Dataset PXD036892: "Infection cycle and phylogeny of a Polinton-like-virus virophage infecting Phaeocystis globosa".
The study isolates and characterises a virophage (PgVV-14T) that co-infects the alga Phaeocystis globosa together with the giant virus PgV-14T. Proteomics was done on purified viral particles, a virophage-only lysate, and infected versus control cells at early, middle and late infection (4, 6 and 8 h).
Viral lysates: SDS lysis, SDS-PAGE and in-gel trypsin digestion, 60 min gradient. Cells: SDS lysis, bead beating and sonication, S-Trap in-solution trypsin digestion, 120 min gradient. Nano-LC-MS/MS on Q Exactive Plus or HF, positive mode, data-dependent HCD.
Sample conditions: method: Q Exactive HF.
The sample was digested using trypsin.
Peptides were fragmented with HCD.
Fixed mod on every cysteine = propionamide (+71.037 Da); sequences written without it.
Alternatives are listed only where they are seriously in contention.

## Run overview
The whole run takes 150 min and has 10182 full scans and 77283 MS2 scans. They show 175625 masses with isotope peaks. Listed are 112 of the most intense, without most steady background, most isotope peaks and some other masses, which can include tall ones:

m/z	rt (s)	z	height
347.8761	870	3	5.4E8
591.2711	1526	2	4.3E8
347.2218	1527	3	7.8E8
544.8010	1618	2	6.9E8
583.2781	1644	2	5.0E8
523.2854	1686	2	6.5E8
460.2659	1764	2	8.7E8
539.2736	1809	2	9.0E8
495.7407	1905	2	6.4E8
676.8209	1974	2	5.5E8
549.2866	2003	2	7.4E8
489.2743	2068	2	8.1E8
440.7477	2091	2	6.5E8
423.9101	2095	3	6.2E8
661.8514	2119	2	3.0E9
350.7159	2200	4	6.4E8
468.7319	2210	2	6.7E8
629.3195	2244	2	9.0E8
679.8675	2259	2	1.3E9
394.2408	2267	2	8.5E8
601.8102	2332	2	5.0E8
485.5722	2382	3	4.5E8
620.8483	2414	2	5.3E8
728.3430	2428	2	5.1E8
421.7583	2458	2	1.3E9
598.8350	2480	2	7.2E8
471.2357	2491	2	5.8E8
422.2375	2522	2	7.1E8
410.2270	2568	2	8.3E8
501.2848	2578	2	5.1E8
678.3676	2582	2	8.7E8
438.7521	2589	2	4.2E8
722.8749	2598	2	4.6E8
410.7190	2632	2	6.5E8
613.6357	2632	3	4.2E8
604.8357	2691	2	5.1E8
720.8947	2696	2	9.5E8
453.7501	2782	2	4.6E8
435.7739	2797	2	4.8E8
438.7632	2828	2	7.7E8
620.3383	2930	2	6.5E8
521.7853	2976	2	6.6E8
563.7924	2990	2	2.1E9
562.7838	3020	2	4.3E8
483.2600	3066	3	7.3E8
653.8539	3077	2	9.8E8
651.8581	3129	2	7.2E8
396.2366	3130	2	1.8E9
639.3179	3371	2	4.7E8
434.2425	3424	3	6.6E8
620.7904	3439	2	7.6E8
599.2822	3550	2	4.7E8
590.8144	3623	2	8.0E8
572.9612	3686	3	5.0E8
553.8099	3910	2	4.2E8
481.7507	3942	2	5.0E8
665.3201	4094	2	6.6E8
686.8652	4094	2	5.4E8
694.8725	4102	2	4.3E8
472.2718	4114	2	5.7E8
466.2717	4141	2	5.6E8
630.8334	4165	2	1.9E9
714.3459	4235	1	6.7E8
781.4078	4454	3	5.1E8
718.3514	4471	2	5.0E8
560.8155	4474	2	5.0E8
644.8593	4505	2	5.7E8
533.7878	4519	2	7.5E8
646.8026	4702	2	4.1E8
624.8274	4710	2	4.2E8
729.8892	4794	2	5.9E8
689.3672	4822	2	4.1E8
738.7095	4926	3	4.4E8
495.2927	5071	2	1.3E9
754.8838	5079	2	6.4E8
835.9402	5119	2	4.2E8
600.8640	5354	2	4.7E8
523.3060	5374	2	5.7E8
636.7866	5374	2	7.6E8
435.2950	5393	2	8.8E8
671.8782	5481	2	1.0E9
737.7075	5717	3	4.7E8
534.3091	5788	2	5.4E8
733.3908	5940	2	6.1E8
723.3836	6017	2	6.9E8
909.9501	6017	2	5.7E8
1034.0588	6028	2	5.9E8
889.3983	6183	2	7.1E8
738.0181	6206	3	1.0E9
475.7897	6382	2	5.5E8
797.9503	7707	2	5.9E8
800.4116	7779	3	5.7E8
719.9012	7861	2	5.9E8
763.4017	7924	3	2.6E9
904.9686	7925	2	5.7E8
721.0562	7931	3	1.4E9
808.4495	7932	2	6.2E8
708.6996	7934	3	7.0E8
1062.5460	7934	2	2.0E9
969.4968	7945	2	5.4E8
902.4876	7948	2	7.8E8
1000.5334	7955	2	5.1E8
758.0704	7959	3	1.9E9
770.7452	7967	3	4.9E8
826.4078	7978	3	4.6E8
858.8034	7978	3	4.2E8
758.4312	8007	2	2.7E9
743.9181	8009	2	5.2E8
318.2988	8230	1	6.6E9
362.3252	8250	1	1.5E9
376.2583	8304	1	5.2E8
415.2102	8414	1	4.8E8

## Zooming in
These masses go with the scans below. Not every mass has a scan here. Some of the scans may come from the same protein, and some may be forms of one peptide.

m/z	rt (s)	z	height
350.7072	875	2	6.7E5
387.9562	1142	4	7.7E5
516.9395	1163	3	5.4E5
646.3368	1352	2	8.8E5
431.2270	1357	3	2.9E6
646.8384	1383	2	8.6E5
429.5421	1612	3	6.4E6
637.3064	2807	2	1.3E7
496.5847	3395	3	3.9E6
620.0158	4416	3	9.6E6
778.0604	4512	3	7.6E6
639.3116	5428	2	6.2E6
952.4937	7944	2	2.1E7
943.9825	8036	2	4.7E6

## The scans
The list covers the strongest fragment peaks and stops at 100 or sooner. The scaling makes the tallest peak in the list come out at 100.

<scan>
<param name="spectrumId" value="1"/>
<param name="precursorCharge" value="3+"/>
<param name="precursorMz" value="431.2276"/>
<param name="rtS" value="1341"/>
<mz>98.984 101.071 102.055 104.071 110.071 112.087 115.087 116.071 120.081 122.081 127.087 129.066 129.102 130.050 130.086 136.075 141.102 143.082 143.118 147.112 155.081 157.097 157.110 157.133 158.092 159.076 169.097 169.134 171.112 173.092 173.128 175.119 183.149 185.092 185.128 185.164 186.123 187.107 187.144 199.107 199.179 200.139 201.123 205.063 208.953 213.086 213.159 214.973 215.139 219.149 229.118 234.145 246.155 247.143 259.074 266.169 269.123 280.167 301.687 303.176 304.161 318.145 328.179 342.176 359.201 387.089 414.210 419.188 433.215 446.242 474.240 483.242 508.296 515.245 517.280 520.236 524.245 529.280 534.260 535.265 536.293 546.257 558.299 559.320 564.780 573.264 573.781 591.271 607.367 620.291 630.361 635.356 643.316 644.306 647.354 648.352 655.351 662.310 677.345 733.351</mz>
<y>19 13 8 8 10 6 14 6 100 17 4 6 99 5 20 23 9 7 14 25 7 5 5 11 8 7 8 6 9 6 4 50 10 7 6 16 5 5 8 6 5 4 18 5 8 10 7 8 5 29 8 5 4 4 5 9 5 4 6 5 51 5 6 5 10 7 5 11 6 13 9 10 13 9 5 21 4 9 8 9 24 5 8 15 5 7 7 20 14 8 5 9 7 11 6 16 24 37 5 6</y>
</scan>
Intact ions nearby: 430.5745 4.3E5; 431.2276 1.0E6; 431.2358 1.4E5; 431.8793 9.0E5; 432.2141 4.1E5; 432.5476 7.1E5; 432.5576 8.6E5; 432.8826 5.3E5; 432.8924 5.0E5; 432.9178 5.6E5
Best match: LKGM[+15.9949]LAAATDER (0.99)
Protein: aspartate--tRNA ligase (PANT1444_LOCUS3951, A0A7S0E675, Phaeocystis antarctica)
Ion assignments: 175.119 (y_1) | 304.161 (y_2) | 419.188 (y_3) | 520.236 (y_4) | 591.271 (y_5) | 662.310 (y_6) | 733.351 (y_7) | 446.242 (b_4) | 559.320 (b_5) | 280.167 (b_5^2) | 630.361 (b_6) | 157.110 (y_1-H2O) | 158.092 (y_1-NH3) | 573.264 (y_5-H2O) | 644.306 (y_6-H2O) | 141.102 (b_3-H2O^2) | 318.145 (internal GM[+15.9949]L) | 102.055 (imm E) | 112.087 (imm R-NH3)

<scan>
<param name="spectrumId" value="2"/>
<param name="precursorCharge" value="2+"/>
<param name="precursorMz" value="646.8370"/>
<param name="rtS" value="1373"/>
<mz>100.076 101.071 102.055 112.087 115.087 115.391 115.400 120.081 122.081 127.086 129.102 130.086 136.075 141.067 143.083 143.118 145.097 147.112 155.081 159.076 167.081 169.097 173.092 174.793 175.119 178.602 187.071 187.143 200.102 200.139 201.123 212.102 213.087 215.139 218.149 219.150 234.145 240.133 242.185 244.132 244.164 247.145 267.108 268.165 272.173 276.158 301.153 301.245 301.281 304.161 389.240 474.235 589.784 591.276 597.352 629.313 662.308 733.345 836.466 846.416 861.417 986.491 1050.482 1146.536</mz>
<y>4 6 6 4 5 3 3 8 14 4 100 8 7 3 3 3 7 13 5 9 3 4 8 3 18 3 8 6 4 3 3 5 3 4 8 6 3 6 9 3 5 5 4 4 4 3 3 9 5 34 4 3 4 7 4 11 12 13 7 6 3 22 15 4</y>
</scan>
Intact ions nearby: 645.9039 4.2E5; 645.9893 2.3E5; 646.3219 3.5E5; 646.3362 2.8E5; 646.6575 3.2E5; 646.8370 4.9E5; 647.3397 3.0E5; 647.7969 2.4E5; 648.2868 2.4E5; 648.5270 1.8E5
Best match: LKGM[+15.9949]LAAATDER picked at isotope +1 (0.99)
Protein: aspartate--tRNA ligase (PANT1444_LOCUS3951, A0A7S0E675, Phaeocystis antarctica)
Ion assignments: 175.119 (y_1) | 304.161 (y_2) | 591.276 (y_5) | 662.308 (y_6) | 733.345 (y_7) | 846.416 (y_8) | 1050.482 (y_10) | 589.784 (y_11^2) | 242.185 (b_2) | 986.491 (y_10-CH4SO) | 102.055 (imm E) | 112.087 (imm R-NH3)

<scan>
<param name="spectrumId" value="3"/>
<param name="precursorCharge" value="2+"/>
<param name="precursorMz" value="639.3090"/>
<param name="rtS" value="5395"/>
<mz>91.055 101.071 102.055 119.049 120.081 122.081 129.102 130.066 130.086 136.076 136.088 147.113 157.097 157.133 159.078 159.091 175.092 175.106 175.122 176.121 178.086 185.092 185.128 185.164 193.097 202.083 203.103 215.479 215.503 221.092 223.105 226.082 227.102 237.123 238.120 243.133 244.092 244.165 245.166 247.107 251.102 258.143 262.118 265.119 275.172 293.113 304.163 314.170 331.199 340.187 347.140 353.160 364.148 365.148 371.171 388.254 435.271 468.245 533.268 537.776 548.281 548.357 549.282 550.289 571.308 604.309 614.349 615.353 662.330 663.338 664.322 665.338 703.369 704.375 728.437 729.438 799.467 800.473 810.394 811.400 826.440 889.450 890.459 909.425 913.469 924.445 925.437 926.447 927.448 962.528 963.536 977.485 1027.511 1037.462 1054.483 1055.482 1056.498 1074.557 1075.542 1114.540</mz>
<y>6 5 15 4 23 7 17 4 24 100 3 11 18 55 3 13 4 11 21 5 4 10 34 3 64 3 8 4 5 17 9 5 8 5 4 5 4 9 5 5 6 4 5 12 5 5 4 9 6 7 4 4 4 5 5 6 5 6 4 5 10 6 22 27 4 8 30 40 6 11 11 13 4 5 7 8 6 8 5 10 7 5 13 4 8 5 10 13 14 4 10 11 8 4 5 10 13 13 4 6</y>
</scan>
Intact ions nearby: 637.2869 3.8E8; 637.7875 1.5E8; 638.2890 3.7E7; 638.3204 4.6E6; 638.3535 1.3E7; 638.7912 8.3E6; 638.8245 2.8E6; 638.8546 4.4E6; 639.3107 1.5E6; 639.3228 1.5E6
Best match: YSNSYDIFIR (0.98)
Protein: aspartate--tRNA ligase (PANT1444_LOCUS3951, A0A7S0E675, Phaeocystis antarctica)
Ion assignments: 175.122 (y_1) | 435.271 (y_3) | 548.357 (y_4) | 826.440 (y_6) | 913.469 (y_7) | 1027.511 (y_8) | 1114.540 (y_9) | 251.102 (b_2) | 365.148 (b_3) | 347.140 (b_3-H2O) | 223.105 (a_2) | 120.081 (imm F) | 136.076 (imm Y)

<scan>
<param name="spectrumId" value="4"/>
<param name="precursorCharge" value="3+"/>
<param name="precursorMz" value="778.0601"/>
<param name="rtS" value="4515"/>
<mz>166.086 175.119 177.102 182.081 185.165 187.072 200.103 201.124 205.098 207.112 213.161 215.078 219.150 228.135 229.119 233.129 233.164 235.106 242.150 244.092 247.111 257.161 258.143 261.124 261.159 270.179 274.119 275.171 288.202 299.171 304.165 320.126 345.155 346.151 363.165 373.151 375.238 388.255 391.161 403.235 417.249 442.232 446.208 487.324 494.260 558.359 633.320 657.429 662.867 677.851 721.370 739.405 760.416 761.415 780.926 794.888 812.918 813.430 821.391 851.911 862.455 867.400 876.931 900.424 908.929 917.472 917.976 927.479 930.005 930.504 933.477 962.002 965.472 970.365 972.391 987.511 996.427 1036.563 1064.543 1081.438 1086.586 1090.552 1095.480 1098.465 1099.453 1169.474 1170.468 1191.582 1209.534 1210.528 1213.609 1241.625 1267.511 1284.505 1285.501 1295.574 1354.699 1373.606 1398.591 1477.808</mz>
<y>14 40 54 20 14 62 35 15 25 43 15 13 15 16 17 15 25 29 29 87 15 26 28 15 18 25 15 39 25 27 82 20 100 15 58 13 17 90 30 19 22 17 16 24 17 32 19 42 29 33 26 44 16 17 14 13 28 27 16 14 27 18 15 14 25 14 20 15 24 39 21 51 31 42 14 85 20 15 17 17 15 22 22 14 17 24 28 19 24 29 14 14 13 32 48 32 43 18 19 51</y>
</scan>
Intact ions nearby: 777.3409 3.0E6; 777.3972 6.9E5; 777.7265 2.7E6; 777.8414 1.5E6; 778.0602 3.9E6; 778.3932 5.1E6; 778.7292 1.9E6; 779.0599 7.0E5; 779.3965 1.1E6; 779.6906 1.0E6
Best match: VGFVLNNM[+15.9949]SPGNVPEKSEELR (0.99)
Protein: CCR4-NOT transcription complex subunit 1 CAF1-binding domain-containing protein (PANT1444_LOCUS2136, A0A7S0DZZ0, Phaeocystis antarctica)
Ion assignments: 175.119 (y_1) | 288.202 (y_2) | 417.249 (y_3) | 633.320 (y_5) | 761.415 (y_6) | 987.511 (y_8) | 494.260 (y_8^2) | 1086.586 (y_9) | 1354.699 (y_12) | 677.851 (y_12^2) | 721.370 (y_13^2) | 794.888 (y_14^2) | 851.911 (y_15^2) | 908.929 (y_16^2) | 965.472 (y_17^2) | 304.165 (b_3) | 403.235 (b_4) | 876.931 (y_16-CH4SO^2) | 900.424 (y_16-NH3^2) | 933.477 (y_17-CH4SO^2) | 375.238 (a_4)

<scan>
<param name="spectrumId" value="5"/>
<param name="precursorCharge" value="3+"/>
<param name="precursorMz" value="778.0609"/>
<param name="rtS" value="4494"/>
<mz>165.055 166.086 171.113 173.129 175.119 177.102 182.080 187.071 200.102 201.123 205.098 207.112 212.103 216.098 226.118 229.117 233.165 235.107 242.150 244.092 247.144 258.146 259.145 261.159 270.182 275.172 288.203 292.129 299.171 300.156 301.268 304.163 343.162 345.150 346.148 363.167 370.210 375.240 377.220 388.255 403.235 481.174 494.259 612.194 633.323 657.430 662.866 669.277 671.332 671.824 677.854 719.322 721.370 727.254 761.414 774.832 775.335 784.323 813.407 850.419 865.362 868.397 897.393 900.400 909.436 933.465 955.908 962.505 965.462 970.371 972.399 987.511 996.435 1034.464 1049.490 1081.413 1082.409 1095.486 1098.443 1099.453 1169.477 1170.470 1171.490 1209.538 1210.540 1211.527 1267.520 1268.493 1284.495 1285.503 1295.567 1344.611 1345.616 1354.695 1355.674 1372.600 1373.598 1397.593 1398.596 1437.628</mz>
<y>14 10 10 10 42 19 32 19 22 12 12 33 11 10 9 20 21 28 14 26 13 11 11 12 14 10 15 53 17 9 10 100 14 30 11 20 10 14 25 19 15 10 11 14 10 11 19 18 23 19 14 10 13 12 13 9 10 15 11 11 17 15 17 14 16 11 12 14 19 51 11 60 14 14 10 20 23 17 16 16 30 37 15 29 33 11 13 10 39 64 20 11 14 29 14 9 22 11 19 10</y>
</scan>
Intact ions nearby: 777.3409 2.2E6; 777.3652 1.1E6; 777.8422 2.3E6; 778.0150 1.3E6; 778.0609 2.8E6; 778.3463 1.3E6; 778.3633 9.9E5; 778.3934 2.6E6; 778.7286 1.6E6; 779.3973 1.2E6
Same precursor as scan 4 and at about the same time. Recurring here: scan 4's y_5, y_6, y_8, y_8^2, y_12, y_12^2, y_13^2 and y_17^2.
Best match: VGFVLNNM[+15.9949]SPGNVPEKSEELR (0.90)
Protein: CCR4-NOT transcription complex subunit 1 CAF1-binding domain-containing protein (PANT1444_LOCUS2136, A0A7S0DZZ0, Phaeocystis antarctica)
Ion assignments: 175.119 (y_1) | 288.203 (y_2) | 633.323 (y_5) | 761.414 (y_6) | 987.511 (y_8) | 494.259 (y_8^2) | 1354.695 (y_12) | 677.854 (y_12^2) | 721.370 (y_13^2) | 965.462 (y_17^2) | 304.163 (b_3) | 403.235 (b_4) | 850.419 (b_16^2) | 900.400 (y_16-NH3^2) | 933.465 (y_17-CH4SO^2) | 375.240 (a_4)

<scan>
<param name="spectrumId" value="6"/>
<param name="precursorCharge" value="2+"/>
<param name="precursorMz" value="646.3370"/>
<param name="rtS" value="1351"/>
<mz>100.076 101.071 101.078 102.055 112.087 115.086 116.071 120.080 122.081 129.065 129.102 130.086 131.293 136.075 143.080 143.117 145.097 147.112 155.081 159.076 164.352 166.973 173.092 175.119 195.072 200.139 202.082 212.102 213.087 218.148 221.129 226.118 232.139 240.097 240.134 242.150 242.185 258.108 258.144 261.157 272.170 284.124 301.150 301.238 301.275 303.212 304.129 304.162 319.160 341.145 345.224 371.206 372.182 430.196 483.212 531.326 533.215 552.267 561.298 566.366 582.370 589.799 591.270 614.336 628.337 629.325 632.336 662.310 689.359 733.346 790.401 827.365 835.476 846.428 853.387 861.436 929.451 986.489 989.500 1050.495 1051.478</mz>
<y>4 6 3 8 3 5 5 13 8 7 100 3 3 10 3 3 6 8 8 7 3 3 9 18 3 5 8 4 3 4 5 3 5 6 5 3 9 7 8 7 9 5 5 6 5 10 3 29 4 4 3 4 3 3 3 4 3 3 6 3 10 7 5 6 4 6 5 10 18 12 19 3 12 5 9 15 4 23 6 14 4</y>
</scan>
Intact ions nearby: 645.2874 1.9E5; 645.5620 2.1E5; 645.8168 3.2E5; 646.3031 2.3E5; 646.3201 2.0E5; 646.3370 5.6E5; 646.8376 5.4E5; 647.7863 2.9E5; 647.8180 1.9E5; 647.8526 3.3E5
The same neutral mass as scan 1, in a different charge state and at about the same time. Recurring here: scan 1's y_1, y_2, y_5, y_6 and y_7.
Best match: LKGM[+15.9949]LAAATDER (0.99)
Protein: aspartate--tRNA ligase (PANT1444_LOCUS3951, A0A7S0E675, Phaeocystis antarctica)
Ion assignments: 175.119 (y_1) | 304.162 (y_2) | 591.270 (y_5) | 662.310 (y_6) | 733.346 (y_7) | 846.428 (y_8) | 1050.495 (y_10) | 589.799 (y_11^2) | 242.185 (b_2) | 986.489 (y_10-CH4SO) | 566.366 (b_6-CH4SO) | 614.336 (prec-CH4SO^2) | 102.055 (imm E) | 112.087 (imm R-NH3)

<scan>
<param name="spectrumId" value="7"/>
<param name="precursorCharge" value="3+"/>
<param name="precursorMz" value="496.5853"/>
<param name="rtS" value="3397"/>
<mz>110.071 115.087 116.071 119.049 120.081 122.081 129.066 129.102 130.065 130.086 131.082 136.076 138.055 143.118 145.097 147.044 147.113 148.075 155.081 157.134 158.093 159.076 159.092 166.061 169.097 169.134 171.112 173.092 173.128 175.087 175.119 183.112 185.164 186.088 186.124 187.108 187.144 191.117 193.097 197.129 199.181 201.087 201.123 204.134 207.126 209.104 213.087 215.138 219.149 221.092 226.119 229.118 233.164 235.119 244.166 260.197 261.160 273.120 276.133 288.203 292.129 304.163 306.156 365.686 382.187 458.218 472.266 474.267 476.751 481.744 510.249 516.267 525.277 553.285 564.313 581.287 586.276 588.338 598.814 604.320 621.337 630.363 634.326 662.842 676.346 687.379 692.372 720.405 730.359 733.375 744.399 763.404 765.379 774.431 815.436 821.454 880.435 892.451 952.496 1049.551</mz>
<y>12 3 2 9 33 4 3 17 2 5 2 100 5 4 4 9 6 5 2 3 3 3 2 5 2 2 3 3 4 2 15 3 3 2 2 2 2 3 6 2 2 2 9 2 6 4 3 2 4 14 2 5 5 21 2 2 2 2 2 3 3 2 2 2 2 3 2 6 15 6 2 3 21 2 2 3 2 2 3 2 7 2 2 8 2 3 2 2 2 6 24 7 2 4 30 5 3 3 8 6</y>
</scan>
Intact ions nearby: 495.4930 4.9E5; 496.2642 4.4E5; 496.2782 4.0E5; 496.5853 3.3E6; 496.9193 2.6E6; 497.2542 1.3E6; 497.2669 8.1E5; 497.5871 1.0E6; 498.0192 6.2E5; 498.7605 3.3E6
Best match: YGAFPHAGGGVGLER (0.99)
Protein: aspartate--tRNA ligase (PANT1444_LOCUS3951, A0A7S0E675, Phaeocystis antarctica)
Ion assignments: 175.119 (y_1) | 304.163 (y_2) | 474.267 (y_4) | 630.363 (y_6) | 687.379 (y_7) | 744.399 (y_8) | 815.436 (y_9) | 952.496 (y_10) | 476.751 (y_10^2) | 1049.551 (y_11) | 525.277 (y_11^2) | 598.814 (y_12^2) | 634.326 (y_13^2) | 662.842 (y_14^2) | 221.092 (b_2) | 292.129 (b_3) | 158.093 (y_1-NH3) | 516.267 (y_11-H2O^2) | 193.097 (a_2) | 129.066 (internal GA) | 143.118 (internal GL-CO) | 171.112 (internal GL) | 186.088 (internal AGG) | 207.126 (internal PH-CO) | 209.104 (internal HA) | 235.119 (internal PH) | 276.133 (internal GAF) | 306.156 (internal PHA) | 382.187 (internal FPH) | 110.071 (imm H) | 120.081 (imm F) | 136.076 (imm Y)

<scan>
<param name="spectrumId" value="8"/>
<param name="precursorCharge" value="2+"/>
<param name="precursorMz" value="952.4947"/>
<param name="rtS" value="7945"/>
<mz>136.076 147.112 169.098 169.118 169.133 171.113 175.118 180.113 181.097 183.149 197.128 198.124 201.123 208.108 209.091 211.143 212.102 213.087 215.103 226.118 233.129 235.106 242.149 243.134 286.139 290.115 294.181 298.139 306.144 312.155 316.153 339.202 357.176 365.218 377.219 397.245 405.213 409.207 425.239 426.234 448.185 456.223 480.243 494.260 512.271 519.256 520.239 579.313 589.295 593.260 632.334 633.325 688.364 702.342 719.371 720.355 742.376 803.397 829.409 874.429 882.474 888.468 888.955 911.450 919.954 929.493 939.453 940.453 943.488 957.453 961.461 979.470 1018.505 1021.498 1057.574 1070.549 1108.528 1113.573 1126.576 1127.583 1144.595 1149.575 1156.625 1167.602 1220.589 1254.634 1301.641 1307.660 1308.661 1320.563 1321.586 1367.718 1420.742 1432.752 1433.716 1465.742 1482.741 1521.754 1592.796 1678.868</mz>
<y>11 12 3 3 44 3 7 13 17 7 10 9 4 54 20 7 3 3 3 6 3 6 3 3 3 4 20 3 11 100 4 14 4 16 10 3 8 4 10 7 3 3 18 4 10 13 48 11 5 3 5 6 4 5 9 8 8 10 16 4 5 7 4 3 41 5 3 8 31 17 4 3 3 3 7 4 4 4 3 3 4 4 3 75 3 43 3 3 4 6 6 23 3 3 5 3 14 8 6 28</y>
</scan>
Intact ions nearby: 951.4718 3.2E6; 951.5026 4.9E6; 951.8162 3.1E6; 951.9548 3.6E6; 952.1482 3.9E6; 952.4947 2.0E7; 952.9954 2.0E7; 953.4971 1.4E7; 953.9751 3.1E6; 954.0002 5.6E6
Best match: QPPVDLSPIQSYVDAFK (0.99)
Protein: aspartate--tRNA ligase (PANT1444_LOCUS3951, A0A7S0E675, Phaeocystis antarctica)
Ion assignments: 147.112 (y_1) | 294.181 (y_2) | 365.218 (y_3) | 480.243 (y_4) | 579.313 (y_5) | 742.376 (y_6) | 829.409 (y_7) | 1070.549 (y_9) | 1167.602 (y_10) | 1254.634 (y_11) | 1367.718 (y_12) | 1482.741 (y_13) | 1678.868 (y_15) | 888.468 (y_16^2) | 226.118 (b_2) | 939.453 (y_8-H2O) | 208.108 (b_2-H2O) | 209.091 (b_2-NH3) | 306.144 (b_3-NH3) | 405.213 (b_4-NH3) | 519.256 (b_5-H2O) | 520.239 (b_5-NH3) | 632.334 (b_6-H2O) | 633.325 (b_6-NH3) | 719.371 (b_7-H2O) | 720.355 (b_7-NH3) | 1057.574 (b_10-H2O) | 1144.595 (b_11-H2O) | 1307.660 (b_12-H2O) | 1521.754 (b_14-H2O) | 1592.796 (b_15-H2O) | 198.124 (a_2) | 943.488 (prec-H2O^2) | 169.133 (internal PV-CO) | 183.149 (internal PI-CO) | 197.128 (internal PV) | 201.123 (internal LS) | 211.143 (internal PI) | 215.103 (internal VD) | 242.149 (internal IQ) | 286.139 (internal VDA) | 298.139 (internal DLS-H2O) | 312.155 (internal PVD) | 316.153 (internal DLS) | 339.202 (internal PIQ) | 409.207 (internal PPVD) | 425.239 (internal PVDL) | 426.234 (internal SPIQ) | 512.271 (internal PVDLS) | 589.295 (internal PIQSY) | 688.364 (internal PIQSYV) | 136.076 (imm Y) | 1308.661 (b_12-H2O 13C)

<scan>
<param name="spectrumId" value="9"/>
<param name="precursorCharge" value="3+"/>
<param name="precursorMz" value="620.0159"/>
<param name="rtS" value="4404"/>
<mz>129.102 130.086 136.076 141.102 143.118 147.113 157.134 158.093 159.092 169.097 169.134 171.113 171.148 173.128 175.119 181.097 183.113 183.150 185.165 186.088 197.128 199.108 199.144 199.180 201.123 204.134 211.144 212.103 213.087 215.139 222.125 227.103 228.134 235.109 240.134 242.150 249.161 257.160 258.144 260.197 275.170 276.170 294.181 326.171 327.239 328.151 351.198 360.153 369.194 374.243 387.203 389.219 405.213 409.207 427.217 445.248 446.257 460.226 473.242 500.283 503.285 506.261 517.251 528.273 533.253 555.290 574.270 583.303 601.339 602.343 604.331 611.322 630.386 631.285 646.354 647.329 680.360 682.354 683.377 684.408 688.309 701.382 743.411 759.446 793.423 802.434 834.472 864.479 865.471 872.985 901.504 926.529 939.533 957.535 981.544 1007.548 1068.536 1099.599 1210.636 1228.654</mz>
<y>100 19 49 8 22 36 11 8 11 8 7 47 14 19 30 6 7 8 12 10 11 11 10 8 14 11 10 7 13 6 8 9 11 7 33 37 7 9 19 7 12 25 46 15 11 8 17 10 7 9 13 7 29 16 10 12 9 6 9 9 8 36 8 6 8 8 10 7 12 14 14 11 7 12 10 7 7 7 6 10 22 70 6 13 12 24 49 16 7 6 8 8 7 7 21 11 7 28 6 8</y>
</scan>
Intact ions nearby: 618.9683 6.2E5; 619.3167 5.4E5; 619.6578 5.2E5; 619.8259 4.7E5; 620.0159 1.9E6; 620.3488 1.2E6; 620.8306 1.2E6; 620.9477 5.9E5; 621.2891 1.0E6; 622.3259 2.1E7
Best match: no reliable match

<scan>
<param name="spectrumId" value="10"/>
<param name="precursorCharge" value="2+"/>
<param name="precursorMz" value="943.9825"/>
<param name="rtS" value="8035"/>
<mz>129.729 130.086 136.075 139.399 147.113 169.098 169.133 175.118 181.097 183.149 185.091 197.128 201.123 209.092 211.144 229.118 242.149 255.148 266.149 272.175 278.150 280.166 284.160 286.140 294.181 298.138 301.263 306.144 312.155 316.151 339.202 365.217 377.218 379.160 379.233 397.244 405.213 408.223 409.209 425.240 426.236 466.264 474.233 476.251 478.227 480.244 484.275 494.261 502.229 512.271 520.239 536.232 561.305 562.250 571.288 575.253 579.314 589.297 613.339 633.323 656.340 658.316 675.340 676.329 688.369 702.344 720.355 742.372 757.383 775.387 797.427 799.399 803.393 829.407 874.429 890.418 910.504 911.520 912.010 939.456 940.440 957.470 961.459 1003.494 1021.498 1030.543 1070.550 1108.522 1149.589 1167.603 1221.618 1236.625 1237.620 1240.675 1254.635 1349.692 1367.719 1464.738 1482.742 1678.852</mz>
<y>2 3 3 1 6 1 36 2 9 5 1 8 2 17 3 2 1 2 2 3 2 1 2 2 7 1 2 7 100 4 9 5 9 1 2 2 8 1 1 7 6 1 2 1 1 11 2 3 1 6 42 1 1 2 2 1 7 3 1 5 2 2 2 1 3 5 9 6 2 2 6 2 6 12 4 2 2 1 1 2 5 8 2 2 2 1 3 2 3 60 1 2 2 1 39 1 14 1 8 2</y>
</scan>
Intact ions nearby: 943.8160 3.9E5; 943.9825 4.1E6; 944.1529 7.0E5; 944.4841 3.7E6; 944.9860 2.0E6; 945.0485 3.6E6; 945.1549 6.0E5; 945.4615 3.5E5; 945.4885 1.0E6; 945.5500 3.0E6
Relative to scan 8, the neutral mass is about 17.02 Da lighter. Shared peaks include that scan's y_6, y_7, y_9, y_10, y_11, y_12, y_13 and y_15. Shifted by that mass: scan 8's b_2 to 209.092.
Best match: [-17.0265]-QPPVDLSPIQSYVDAFK (0.99)
Protein: aspartate--tRNA ligase (PANT1444_LOCUS3951, A0A7S0E675, Phaeocystis antarctica)
Ion assignments: 147.113 (y_1) | 294.181 (y_2) | 365.217 (y_3) | 480.244 (y_4) | 579.314 (y_5) | 742.372 (y_6) | 829.407 (y_7) | 957.470 (y_8) | 1070.550 (y_9) | 1167.603 (y_10) | 1254.635 (y_11) | 1367.719 (y_12) | 1482.742 (y_13) | 1678.852 (y_15) | 209.092 (b_2) | 306.144 (b_3) | 405.213 (b_4) | 520.239 (b_5) | 633.323 (b_6) | 720.355 (b_7) | 130.086 (y_1-NH3) | 561.305 (y_5-H2O) | 939.456 (y_8-H2O) | 940.440 (y_8-NH3) | 1149.589 (y_10-H2O) | 1236.625 (y_11-H2O) | 1464.738 (y_13-H2O) | 502.229 (b_5-H2O) | 702.344 (b_7-H2O) | 799.399 (b_8-H2O) | 181.097 (a_2) | 278.150 (a_3) | 377.218 (a_4) | 169.133 (internal PV-CO) | 183.149 (internal PI-CO) | 185.091 (internal SP) | 197.128 (internal PV) | 201.123 (internal LS) | 211.144 (internal PI) | 229.118 (internal DL) | 242.149 (internal IQ) | 286.140 (internal VDA) | 298.138 (internal DLS-H2O) | 312.155 (internal PVD) | 316.151 (internal DLS) | 339.202 (internal PIQ) | 379.160 (internal QSY) | 409.209 (internal PPVD) | 425.240 (internal PVDL) | 426.236 (internal SPIQ) | 478.227 (internal QSYV) | 512.271 (internal PVDLS) | 589.297 (internal PIQSY) | 688.369 (internal PIQSYV) | 136.075 (imm Y) | 1237.620 (y_11-H2O 13C)

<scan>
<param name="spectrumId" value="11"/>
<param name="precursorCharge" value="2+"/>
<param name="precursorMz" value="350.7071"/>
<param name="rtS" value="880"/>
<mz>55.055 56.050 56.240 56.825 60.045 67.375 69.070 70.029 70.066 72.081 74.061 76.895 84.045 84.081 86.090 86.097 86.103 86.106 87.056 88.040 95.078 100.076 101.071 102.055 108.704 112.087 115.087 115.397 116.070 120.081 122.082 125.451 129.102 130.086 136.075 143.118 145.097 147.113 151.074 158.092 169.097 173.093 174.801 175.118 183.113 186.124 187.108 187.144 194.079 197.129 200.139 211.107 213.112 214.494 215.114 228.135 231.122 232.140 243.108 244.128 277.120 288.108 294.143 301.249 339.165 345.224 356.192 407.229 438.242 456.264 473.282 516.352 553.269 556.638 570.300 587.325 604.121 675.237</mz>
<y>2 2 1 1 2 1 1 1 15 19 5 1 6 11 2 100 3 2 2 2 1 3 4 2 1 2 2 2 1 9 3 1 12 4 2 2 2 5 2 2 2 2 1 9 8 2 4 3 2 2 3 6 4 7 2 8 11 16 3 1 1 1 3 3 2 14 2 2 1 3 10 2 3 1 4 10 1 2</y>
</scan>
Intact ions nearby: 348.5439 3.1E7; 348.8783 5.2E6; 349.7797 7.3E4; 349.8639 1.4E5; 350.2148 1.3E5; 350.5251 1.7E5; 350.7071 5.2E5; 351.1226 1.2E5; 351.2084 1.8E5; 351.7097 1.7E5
Best match: LNAGIGR (0.70)
Protein: Protein kinase domain-containing protein (PANT1444_LOCUS8997, A0A7S0EIU3, Phaeocystis antarctica), if the peptide is right
Ion assignments: 175.118 (y_1) | 232.140 (y_2) | 345.224 (y_3) | 473.282 (y_5) | 587.325 (y_6) | 228.135 (b_2) | 356.192 (b_4) | 158.092 (y_1-NH3) | 215.114 (y_2-NH3) | 570.300 (y_6-NH3) | 211.107 (b_2-NH3) | 339.165 (b_4-NH3) | 200.139 (a_2) | 243.108 (internal NAG) | 86.097 (imm L/I) | 87.056 (imm N) | 112.087 (imm R-NH3)

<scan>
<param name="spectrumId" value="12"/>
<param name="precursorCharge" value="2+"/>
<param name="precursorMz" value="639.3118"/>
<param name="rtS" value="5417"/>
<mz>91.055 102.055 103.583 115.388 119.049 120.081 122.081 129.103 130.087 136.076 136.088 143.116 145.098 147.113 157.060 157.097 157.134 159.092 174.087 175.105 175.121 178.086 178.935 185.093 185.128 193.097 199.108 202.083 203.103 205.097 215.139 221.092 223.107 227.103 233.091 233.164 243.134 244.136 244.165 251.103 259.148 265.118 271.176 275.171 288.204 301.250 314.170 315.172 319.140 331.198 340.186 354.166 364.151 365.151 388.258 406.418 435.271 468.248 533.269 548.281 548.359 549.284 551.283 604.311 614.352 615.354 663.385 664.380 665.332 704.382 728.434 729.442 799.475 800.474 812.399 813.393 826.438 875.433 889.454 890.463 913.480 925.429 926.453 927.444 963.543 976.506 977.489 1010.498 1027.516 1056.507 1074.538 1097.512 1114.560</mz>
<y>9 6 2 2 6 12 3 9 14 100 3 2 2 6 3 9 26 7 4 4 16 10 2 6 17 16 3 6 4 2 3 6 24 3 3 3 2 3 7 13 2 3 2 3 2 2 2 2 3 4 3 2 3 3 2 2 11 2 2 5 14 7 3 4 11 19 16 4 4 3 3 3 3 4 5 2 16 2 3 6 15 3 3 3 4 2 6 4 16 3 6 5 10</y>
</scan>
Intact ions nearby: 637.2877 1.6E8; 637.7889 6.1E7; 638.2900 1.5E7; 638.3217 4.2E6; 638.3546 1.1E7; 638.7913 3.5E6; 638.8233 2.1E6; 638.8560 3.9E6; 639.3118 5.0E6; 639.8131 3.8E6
Same precursor as scan 3 and at about the same time. Shared peaks include that scan's b_3, y_1, y_3, y_4, y_6, y_7, y_8 and y_9.
Best match: YSNSYDIFIR (0.99)
Protein: aspartate--tRNA ligase (PANT1444_LOCUS3951, A0A7S0E675, Phaeocystis antarctica)
Ion assignments: 175.121 (y_1) | 288.204 (y_2) | 435.271 (y_3) | 548.359 (y_4) | 663.385 (y_5) | 826.438 (y_6) | 913.480 (y_7) | 1027.516 (y_8) | 1114.560 (y_9) | 251.103 (b_2) | 365.151 (b_3) | 271.176 (y_2-NH3) | 1010.498 (y_8-NH3) | 1097.512 (y_9-NH3) | 233.091 (b_2-H2O) | 223.107 (a_2) | 174.087 (internal SN-CO) | 202.083 (internal SN) | 120.081 (imm F) | 136.076 (imm Y)

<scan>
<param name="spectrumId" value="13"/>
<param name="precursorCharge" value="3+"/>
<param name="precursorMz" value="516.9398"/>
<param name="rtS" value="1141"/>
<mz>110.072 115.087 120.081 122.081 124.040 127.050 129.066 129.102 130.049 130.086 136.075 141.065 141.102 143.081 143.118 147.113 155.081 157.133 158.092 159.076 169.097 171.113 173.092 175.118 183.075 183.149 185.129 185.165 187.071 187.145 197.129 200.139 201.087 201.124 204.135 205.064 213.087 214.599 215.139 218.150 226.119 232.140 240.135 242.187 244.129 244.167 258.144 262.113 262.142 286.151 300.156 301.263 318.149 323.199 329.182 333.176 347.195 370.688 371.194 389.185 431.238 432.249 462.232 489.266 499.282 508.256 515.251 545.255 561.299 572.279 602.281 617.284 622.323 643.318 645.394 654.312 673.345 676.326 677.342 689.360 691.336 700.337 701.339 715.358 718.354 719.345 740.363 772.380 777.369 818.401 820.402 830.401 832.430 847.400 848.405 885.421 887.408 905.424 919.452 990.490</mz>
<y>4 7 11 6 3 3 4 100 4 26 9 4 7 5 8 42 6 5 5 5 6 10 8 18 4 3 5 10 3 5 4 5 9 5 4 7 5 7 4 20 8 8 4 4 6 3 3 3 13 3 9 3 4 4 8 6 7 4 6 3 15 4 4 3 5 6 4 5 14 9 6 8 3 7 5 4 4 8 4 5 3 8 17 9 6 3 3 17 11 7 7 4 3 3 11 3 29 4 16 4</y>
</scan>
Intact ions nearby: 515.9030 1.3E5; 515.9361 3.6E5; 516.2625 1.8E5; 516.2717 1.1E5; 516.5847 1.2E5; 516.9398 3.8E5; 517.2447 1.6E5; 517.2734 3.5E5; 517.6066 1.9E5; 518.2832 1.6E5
Compared with scan 1, the neutral mass is about 257.14 Da heavier. Moved by the same mass: that scan's y_1 to 432.249 (y_3 here), y_2 to 561.299 (y_4 here), y_3 to 676.326 (y_5 here), y_4 to 777.369 (y_6 here), y_5 to 848.405 (y_7 here).
Best match: LKGM[+15.9949]LAAATDEREK (0.99)
Protein: aspartate--tRNA ligase (PANT1444_LOCUS3951, A0A7S0E675, Phaeocystis antarctica)
Ion assignments: 147.113 (y_1) | 432.249 (y_3) | 561.299 (y_4) | 676.326 (y_5) | 777.369 (y_6) | 389.185 (y_6^2) | 848.405 (y_7) | 919.452 (y_8) | 990.490 (y_9) | 654.312 (y_12^2) | 718.354 (y_13^2) | 242.187 (b_2) | 129.102 (y_1-H2O) | 130.086 (y_1-NH3) | 258.144 (y_2-H2O) | 830.401 (y_7-H2O) | 617.284 (y_11-NH3^2) | 141.102 (b_3-H2O^2) | 226.119 (internal AAT-H2O) | 244.129 (internal AAT) | 318.149 (internal GM[+15.9949]L)

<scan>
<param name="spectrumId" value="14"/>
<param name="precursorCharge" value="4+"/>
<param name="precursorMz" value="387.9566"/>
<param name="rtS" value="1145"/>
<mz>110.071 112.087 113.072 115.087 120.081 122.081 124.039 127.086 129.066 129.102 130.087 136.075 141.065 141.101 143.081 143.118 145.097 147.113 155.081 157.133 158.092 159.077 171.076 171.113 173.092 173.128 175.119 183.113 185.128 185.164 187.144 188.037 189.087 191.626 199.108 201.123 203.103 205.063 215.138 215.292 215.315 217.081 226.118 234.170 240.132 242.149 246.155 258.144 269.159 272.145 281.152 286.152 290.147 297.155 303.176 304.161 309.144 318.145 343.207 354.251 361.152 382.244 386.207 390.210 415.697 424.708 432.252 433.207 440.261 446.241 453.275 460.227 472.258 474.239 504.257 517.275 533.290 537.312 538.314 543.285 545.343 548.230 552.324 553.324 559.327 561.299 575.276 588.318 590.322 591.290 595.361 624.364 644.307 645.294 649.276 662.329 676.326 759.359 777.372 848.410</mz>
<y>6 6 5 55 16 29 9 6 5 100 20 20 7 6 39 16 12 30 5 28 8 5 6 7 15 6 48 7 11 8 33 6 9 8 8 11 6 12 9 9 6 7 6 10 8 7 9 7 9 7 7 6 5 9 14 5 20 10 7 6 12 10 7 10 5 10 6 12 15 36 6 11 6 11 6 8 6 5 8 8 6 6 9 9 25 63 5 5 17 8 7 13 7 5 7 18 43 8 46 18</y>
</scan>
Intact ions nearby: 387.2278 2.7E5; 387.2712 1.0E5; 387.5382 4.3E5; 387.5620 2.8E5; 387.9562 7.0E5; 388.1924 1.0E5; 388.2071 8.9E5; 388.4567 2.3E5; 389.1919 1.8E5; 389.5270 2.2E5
Same neutral mass as scan 13, at another charge and at about the same time. The peaks in common include scan 13's y_1, y_3, y_4, y_5, y_6 and y_7.
Best match: LKGM[+15.9949]LAAATDEREK (0.99)
Protein: aspartate--tRNA ligase (PANT1444_LOCUS3951, A0A7S0E675, Phaeocystis antarctica)
Ion assignments: 147.113 (y_1) | 432.252 (y_3) | 561.299 (y_4) | 281.152 (y_4^2) | 676.326 (y_5) | 777.372 (y_6) | 848.410 (y_7) | 424.708 (y_7^2) | 460.227 (y_8^2) | 446.241 (b_4) | 559.327 (b_5) | 129.102 (y_1-H2O) | 130.087 (y_1-NH3) | 258.144 (y_2-H2O) | 543.285 (y_4-H2O) | 272.145 (y_4-H2O^2) | 759.359 (y_6-H2O) | 141.101 (b_3-H2O^2) | 382.244 (b_4-CH4SO) | 318.145 (internal GM[+15.9949]L) | 112.087 (imm R-NH3)

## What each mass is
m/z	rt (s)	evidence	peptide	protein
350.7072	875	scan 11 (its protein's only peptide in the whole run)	LNAGIGR (uncertain)	Protein kinase domain-containing protein (A0A7S0EIU3), if the peptide is right (rests on one peptide)
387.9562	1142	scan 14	LKGM[+15.9949]LAAATDEREK	aspartate--tRNA ligase (A0A7S0E675)
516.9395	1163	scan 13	LKGM[+15.9949]LAAATDEREK	aspartate--tRNA ligase (A0A7S0E675)
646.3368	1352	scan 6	LKGM[+15.9949]LAAATDER	aspartate--tRNA ligase (A0A7S0E675)
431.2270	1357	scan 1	LKGM[+15.9949]LAAATDER	aspartate--tRNA ligase (A0A7S0E675)
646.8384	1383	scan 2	LKGM[+15.9949]LAAATDER picked at isotope +1	aspartate--tRNA ligase (A0A7S0E675)
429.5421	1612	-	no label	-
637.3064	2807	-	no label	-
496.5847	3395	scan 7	YGAFPHAGGGVGLER	aspartate--tRNA ligase (A0A7S0E675)
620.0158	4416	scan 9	no label	-
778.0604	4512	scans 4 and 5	VGFVLNNM[+15.9949]SPGNVPEKSEELR	CCR4-NOT transcription complex subunit 1 CAF1-binding domain-containing protein (A0A7S0DZZ0)
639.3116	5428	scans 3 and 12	YSNSYDIFIR	aspartate--tRNA ligase (A0A7S0E675)
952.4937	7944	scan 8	QPPVDLSPIQSYVDAFK	aspartate--tRNA ligase (A0A7S0E675)
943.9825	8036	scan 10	[-17.0265]-QPPVDLSPIQSYVDAFK	aspartate--tRNA ligase (A0A7S0E675)

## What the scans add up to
- Scans 1, 2, 3, 6, 7, 8, 10, 12, 13 and 14: 5 peptides of aspartate--tRNA ligase (PANT1444_LOCUS3951, A0A7S0E675, Phaeocystis antarctica). These scans cover residues 78-91, 154-163 and 188-219 of its 245 residues.